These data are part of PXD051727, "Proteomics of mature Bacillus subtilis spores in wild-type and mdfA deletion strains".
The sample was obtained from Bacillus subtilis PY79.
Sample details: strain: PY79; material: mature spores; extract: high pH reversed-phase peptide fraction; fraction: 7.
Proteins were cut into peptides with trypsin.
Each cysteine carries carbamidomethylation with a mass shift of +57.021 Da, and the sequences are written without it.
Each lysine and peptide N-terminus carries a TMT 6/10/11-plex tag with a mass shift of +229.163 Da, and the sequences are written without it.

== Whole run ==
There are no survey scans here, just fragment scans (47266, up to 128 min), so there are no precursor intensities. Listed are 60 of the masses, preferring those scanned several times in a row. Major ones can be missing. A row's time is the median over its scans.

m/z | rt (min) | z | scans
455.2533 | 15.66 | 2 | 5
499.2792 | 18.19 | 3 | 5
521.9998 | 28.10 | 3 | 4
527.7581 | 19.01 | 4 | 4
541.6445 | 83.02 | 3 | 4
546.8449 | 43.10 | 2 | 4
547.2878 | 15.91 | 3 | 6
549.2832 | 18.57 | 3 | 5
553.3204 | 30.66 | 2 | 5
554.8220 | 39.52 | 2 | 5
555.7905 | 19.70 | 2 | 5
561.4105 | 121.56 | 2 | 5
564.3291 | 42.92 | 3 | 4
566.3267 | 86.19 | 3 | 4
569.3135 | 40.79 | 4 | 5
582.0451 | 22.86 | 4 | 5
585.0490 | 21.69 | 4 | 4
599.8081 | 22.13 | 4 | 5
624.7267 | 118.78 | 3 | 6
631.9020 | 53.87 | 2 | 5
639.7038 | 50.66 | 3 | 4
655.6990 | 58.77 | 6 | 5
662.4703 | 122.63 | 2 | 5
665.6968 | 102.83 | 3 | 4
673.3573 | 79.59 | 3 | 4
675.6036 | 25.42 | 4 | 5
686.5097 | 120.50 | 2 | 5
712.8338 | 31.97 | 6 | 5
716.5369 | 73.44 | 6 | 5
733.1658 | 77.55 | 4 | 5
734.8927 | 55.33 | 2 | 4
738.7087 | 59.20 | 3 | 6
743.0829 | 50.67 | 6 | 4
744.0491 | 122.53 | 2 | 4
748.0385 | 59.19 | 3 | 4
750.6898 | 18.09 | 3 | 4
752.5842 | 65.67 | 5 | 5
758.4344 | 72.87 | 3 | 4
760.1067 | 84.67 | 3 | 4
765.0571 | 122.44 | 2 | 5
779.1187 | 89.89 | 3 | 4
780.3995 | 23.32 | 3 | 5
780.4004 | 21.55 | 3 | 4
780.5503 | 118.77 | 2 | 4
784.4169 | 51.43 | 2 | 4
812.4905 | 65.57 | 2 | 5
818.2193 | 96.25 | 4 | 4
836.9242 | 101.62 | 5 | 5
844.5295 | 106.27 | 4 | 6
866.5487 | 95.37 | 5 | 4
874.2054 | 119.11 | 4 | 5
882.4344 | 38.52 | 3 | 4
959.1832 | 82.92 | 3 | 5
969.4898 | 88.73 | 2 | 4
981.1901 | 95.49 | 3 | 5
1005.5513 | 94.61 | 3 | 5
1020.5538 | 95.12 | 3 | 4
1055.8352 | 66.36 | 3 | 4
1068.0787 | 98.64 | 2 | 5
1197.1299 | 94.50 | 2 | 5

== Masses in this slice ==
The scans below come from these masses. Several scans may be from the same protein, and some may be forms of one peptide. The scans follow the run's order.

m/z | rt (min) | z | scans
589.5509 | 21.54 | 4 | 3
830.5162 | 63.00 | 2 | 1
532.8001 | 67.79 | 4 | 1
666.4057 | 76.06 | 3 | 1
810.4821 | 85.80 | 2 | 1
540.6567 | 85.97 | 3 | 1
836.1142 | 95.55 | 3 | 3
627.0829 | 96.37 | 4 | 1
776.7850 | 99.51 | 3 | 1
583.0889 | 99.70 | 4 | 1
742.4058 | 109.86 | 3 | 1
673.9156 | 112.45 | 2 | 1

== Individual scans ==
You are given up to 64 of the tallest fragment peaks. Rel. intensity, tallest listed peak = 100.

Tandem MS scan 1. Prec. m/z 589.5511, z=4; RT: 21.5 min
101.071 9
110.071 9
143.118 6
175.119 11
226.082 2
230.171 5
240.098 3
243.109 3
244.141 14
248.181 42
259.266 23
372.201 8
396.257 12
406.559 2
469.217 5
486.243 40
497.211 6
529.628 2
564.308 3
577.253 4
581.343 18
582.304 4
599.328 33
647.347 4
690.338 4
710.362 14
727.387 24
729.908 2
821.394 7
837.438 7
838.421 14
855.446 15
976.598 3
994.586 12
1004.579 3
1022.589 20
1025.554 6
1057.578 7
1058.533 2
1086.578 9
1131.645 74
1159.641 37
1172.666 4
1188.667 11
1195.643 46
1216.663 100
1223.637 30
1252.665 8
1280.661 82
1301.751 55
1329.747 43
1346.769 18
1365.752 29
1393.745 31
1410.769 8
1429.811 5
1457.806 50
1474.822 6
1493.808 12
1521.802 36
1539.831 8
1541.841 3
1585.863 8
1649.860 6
ID: no reliable match

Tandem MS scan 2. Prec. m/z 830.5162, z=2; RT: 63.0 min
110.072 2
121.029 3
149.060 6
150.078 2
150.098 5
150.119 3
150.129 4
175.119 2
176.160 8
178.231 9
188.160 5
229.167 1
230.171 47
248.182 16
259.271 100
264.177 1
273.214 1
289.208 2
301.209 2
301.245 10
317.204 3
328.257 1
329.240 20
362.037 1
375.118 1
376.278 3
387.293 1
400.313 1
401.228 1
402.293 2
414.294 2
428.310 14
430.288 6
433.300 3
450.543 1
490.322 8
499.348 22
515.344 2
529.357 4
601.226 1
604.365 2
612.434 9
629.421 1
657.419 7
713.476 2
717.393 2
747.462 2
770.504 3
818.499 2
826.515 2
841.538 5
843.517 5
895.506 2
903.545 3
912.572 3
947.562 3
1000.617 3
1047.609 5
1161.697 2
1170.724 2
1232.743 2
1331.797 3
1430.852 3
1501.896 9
ID: SLVQVSVINNK with an M+1 precursor [fairly high, 90%]
From: DNA-3-methyladenine glycosylase (alkA, P37878)
Fragment annotation:
m/z 230.171: whole tag
m/z 289.208: a1
m/z 317.204: b1
m/z 376.278: y1
m/z 402.293: a2
m/z 430.288: b2
m/z 490.322: y2
m/z 529.357: b3
m/z 604.365: y3
m/z 629.421: a4
m/z 657.419: b4
m/z 843.517: b6
m/z 903.545: y6

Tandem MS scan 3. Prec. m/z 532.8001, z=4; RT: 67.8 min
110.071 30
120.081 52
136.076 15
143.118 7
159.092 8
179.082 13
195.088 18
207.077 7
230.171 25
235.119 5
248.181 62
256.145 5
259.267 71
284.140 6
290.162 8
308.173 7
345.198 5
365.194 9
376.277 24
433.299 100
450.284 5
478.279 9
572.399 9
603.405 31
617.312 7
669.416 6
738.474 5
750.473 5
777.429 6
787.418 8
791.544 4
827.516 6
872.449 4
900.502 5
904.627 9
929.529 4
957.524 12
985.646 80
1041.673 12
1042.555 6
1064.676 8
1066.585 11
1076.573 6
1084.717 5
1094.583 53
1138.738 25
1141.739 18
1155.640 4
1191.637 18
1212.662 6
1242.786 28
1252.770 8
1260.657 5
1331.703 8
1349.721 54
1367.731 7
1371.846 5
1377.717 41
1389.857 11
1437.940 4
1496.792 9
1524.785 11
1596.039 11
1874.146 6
ID: HGLGIGGSGEPWFAVGK with an M+1 precursor [fairly high, 85%]
From: tRNA-specific 2-thiouridylase MnmA (mnmA, O35020)
Fragment annotation:
m/z 110.071: imm(H)
m/z 120.081: imm(F)
m/z 159.092: imm(W)
m/z 230.171: whole tag
m/z 376.277: y1
m/z 433.299: y2
m/z 603.405: y4
m/z 750.473: y5
m/z 787.418: y14-17(2+)
m/z 1066.585: a10
m/z 1076.573: b10-18
m/z 1094.583: b10
m/z 1191.637: b11
m/z 1349.721: a12
m/z 1377.717: b12
m/z 1496.792: a13
m/z 1524.785: b13

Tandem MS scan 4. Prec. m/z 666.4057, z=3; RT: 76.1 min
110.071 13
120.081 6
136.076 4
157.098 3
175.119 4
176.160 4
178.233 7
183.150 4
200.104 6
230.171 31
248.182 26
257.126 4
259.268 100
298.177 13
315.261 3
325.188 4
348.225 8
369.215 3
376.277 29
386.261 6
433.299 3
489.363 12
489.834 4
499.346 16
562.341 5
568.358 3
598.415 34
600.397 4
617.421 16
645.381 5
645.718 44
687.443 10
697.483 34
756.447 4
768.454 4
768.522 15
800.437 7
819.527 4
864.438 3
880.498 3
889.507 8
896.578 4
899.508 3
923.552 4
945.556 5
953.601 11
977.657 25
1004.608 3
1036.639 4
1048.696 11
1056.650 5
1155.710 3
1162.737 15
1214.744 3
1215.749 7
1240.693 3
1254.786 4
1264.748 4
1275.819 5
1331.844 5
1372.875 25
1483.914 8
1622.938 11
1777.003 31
ID: GVLVVAQGVDNVQIK [fairly high, 90%]
From: Stage III sporulation protein AG (spoIIIAG, P49784)
Fragment annotation:
m/z 230.171: whole tag
m/z 257.126: internal AQG
m/z 376.277: y1
m/z 386.261: b2
m/z 489.363: y2
m/z 499.346: b3
m/z 598.415: b4
m/z 600.397: y3-17
m/z 617.421: y3
m/z 697.483: b5
m/z 768.522: b6
m/z 896.578: b7
m/z 945.556: y6
m/z 953.601: b8

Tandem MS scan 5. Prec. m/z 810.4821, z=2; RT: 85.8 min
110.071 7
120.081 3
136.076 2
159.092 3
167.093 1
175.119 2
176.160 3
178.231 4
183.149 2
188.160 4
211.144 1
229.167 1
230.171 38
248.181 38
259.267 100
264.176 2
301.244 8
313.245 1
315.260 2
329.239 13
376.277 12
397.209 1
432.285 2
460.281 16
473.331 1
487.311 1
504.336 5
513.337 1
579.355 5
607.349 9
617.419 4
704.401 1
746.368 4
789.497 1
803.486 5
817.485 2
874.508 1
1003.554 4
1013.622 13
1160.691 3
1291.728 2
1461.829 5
ID: VMFPIGELQK [high, 99%]
From: tRNA-specific 2-thiouridylase MnmA (mnmA, O35020)
Fragment annotation:
m/z 120.081: imm(F)
m/z 230.171: whole tag
m/z 301.244: a1
m/z 329.239: b1
m/z 376.277: y1
m/z 397.209: internal PIGE
m/z 432.285: a2
m/z 460.281: b2
m/z 487.311: y2-17
m/z 504.336: y2
m/z 579.355: a3
m/z 607.349: b3
m/z 617.419: y3
m/z 704.401: b4
m/z 803.486: y5
m/z 817.485: b5
m/z 874.508: b6
m/z 1003.554: b7
m/z 1013.622: y7
m/z 1160.691: y8
m/z 1291.728: y9

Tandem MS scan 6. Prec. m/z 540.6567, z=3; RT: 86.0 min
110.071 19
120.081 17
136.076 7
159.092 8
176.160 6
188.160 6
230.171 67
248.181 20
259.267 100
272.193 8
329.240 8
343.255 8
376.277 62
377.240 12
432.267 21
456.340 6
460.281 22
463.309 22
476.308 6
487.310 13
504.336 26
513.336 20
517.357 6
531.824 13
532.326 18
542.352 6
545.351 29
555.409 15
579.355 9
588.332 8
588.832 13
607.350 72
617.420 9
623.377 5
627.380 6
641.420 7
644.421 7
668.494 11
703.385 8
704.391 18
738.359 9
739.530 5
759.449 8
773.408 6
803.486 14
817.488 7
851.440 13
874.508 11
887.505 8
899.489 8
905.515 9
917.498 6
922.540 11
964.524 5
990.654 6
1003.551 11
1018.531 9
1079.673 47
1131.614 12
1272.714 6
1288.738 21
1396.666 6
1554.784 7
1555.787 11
Same neutral mass as scan 5, in a different charge state and at about the same time. Shared peaks include that scan's b3, b5, b6, b7, y1, y2, y3 and y5.
ID: VMFPIGELQK [high, 99%]
From: tRNA-specific 2-thiouridylase MnmA (mnmA, O35020)
Fragment annotation:
m/z 120.081: imm(F)
m/z 230.171: whole tag
m/z 329.240: b1
m/z 376.277: y1
m/z 460.281: b2
m/z 487.310: y2-17
m/z 504.336: y2
m/z 579.355: a3
m/z 607.350: b3
m/z 617.420: y3
m/z 803.486: y5
m/z 817.488: b5
m/z 874.508: b6
m/z 1003.551: b7

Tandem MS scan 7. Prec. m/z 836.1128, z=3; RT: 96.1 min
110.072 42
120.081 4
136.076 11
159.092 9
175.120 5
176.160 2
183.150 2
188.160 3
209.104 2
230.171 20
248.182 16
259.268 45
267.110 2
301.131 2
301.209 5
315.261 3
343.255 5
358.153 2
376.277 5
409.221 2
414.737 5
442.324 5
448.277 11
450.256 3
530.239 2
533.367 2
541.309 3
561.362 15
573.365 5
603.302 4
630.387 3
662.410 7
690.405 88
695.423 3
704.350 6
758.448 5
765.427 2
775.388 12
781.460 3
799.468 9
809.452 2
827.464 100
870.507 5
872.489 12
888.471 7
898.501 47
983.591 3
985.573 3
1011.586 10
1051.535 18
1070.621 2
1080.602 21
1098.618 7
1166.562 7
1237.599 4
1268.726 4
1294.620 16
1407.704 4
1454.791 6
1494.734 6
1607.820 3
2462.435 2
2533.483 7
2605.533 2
ID: AFLEHALSLGADYLATGHYAR with an M+1 precursor [high, 99%]
From: tRNA-specific 2-thiouridylase MnmA (mnmA, O35020)
Fragment annotation:
m/z 110.072: imm(H)
m/z 120.081: imm(F)
m/z 136.076: imm(Y)
m/z 175.120: y1
m/z 209.104: internal HA
m/z 230.171: whole tag
m/z 267.110: internal EH
m/z 301.131: internal HY
m/z 301.209: b1
m/z 358.153: internal GHY
m/z 409.221: y3
m/z 448.277: b2
m/z 533.367: a3
m/z 561.362: b3
m/z 603.302: y5
m/z 662.410: a4
m/z 690.405: b4
m/z 704.350: y6
m/z 775.388: y7
m/z 799.468: a5
m/z 809.452: b5-18
m/z 827.464: b5
m/z 870.507: a6
m/z 888.471: y8
m/z 898.501: b6
m/z 983.591: a7
m/z 1011.586: b7
m/z 1051.535: y9
m/z 1070.621: a8
m/z 1080.602: b8-18
m/z 1098.618: b8
m/z 1166.562: y10
m/z 1237.599: y11
m/z 1268.726: b10
m/z 1294.620: y12
m/z 1407.704: y13
m/z 1454.791: b12
m/z 1494.734: y14
m/z 1607.820: y15

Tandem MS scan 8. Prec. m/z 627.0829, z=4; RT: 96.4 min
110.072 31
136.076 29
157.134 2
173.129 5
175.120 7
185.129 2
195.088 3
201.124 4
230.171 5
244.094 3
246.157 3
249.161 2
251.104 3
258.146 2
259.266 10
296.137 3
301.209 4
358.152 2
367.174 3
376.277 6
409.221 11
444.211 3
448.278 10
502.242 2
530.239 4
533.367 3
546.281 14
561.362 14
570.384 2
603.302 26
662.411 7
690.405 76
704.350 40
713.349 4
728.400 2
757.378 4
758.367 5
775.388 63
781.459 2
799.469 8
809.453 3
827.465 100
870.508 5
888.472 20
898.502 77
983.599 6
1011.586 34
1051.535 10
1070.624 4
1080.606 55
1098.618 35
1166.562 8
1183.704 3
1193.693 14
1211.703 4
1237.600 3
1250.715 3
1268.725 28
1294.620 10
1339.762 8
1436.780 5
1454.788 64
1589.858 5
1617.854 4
ID: AFLEHALSLGADYLATGHYAR [high, 99%]
From: tRNA-specific 2-thiouridylase MnmA (mnmA, O35020)
Fragment annotation:
m/z 110.072: imm(H)
m/z 136.076: imm(Y)
m/z 157.134: internal AL-28
m/z 173.129: internal LS-28
m/z 175.120: y1
m/z 185.129: internal AL
m/z 195.088: internal GH
m/z 201.124: internal LS
m/z 230.171: whole tag
m/z 244.094: internal GAD
m/z 246.157: y2
m/z 258.146: internal SLG
m/z 296.137: internal TGH
m/z 301.209: b1
m/z 358.152: internal GHY
m/z 367.174: internal ATGH
m/z 409.221: y3
m/z 448.278: b2
m/z 533.367: a3
m/z 546.281: y4
m/z 561.362: b3
m/z 603.302: y5
m/z 662.411: a4
m/z 690.405: b4
m/z 704.350: y6
m/z 757.378: y7-18
m/z 758.367: y7-17
m/z 775.388: y7
m/z 799.469: a5
m/z 809.453: b5-18
m/z 827.465: b5
m/z 870.508: a6
m/z 888.472: y8
m/z 898.502: b6
m/z 1011.586: b7
m/z 1051.535: y9
m/z 1070.624: a8
m/z 1080.606: b8-18
m/z 1098.618: b8
m/z 1166.562: y10
m/z 1183.704: a9
m/z 1193.693: b9-18
m/z 1211.703: b9
m/z 1237.600: y11
m/z 1250.715: b10-18
m/z 1268.725: b10
m/z 1294.620: y12
m/z 1339.762: b11
m/z 1436.780: b12-18
m/z 1454.788: b12
m/z 1589.858: a13
m/z 1617.854: b13

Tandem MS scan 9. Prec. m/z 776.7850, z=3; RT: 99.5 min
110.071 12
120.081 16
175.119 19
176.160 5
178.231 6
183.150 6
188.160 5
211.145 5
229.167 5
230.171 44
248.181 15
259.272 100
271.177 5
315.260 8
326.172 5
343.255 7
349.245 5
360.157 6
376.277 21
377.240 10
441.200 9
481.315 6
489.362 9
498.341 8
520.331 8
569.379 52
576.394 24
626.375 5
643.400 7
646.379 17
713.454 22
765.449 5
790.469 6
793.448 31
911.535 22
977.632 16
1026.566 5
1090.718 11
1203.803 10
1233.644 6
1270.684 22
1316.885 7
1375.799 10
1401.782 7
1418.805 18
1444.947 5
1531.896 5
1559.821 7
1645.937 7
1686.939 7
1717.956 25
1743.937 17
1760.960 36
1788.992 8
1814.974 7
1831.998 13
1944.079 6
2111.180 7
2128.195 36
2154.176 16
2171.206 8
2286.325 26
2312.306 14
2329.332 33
ID: FPTAFPIDDVGLIHSIK [high, 99%]
From: DNA-3-methyladenine glycosylase (alkA, P37878)
Fragment annotation:
m/z 110.071: imm(H)
m/z 120.081: imm(F)
m/z 230.171: whole tag
m/z 349.245: a1
m/z 376.277: y1
m/z 377.240: b1
m/z 489.362: y2
m/z 576.394: y3
m/z 646.379: b4
m/z 713.454: y4
m/z 765.449: a5
m/z 793.448: b5
m/z 1233.644: b9

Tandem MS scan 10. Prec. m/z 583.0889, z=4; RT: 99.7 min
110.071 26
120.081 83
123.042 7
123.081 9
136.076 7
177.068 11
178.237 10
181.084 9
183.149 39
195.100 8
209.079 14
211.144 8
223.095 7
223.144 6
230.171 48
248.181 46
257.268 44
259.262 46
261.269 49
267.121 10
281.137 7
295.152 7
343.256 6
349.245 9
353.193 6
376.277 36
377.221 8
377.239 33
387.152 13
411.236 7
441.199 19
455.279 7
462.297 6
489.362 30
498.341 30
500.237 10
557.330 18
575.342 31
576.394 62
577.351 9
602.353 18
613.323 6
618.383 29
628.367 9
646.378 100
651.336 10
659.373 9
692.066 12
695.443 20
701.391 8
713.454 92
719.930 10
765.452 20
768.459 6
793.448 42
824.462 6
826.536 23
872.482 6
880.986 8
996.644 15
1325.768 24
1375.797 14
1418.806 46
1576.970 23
ID: FPTAFPIDDVGLIHSIK with an M+1 precursor [high, 99%]
From: DNA-3-methyladenine glycosylase (alkA, P37878)
Fragment annotation:
m/z 110.071: imm(H)
m/z 120.081: imm(F)
m/z 183.149: internal PI-28
m/z 211.144: internal PI
m/z 230.171: whole tag
m/z 349.245: a1
m/z 376.277: y1
m/z 377.239: b1
m/z 387.152: internal DDVG
m/z 441.199: internal PIDD
m/z 489.362: y2
m/z 557.330: b3-18
m/z 575.342: b3
m/z 576.394: y3
m/z 618.383: a4
m/z 628.367: b4-18
m/z 646.378: b4
m/z 695.443: y4-18
m/z 713.454: y4
m/z 719.930: y11(2+)
m/z 765.452: a5
m/z 768.459: y12(2+)
m/z 793.448: b5
m/z 826.536: y5
m/z 872.482: b6-18
m/z 996.644: y7
m/z 1325.768: y10

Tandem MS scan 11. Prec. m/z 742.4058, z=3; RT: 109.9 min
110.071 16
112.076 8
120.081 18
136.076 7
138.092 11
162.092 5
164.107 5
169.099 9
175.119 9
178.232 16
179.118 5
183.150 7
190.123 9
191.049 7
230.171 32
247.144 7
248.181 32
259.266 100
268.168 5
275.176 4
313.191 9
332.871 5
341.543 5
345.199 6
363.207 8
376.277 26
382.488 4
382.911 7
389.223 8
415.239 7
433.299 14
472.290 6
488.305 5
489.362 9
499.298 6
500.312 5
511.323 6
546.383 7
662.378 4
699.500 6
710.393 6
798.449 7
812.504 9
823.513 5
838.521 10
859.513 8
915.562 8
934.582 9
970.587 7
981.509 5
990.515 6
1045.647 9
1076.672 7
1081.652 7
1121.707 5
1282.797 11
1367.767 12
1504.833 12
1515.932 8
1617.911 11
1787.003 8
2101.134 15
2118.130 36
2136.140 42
ID: unknown

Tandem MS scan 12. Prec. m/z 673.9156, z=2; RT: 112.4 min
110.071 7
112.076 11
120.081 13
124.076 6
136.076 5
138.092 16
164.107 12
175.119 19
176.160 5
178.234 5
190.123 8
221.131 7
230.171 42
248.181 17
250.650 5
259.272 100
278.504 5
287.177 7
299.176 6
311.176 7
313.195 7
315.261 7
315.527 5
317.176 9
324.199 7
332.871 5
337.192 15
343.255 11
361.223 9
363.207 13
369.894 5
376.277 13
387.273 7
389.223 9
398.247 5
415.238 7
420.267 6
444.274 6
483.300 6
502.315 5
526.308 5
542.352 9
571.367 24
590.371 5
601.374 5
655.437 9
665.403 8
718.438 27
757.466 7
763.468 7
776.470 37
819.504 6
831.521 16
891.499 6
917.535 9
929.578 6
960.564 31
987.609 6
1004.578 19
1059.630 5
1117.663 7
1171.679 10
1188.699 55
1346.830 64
ID: LLDFIEVLR [high, 99%]
From: Uncharacterized metallophosphoesterase-like protein YydB (yydB, Q45600)
Fragment annotation:
m/z 120.081: imm(F)
m/z 175.119: y1
m/z 230.171: whole tag
m/z 315.261: a1
m/z 343.255: b1
m/z 387.273: y3
m/z 571.367: b3
m/z 665.403: precursor-17(2+)
m/z 718.438: b4
m/z 776.470: y6
m/z 831.521: b5
m/z 891.499: y7
m/z 960.564: b6
m/z 1004.578: y8
m/z 1059.630: b7
m/z 1346.830: precursor

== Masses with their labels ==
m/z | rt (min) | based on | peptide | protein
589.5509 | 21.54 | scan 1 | unassigned | -
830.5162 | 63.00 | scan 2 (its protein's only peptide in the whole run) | SLVQVSVINNK with an M+1 precursor | alkA (rests on one peptide)
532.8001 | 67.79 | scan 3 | HGLGIGGSGEPWFAVGK with an M+1 precursor | mnmA
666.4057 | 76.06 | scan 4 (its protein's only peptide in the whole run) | GVLVVAQGVDNVQIK | spoIIIAG (rests on one peptide)
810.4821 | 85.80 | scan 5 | VMFPIGELQK | mnmA
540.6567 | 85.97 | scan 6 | VMFPIGELQK | mnmA
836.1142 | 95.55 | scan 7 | AFLEHALSLGADYLATGHYAR with an M+1 precursor | mnmA
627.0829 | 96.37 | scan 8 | AFLEHALSLGADYLATGHYAR | mnmA
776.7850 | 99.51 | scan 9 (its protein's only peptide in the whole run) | FPTAFPIDDVGLIHSIK | alkA (rests on one peptide)
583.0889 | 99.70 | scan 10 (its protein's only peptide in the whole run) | FPTAFPIDDVGLIHSIK with an M+1 precursor | alkA (rests on one peptide)
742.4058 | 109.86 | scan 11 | unassigned | -
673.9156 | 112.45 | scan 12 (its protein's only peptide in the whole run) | LLDFIEVLR | yydB (rests on one peptide)

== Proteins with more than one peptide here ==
- Scans 2, 9 and 10: 2 peptides of DNA-3-methyladenine glycosylase (alkA, P37878). These scans cover residues 54-64 and 250-266 of its 303 residues.
- Scans 3, 5, 6, 7 and 8: 3 peptides of tRNA-specific 2-thiouridylase MnmA (mnmA, O35020). These scans cover residues 112-132, 167-176 and 245-261 of its 371 residues.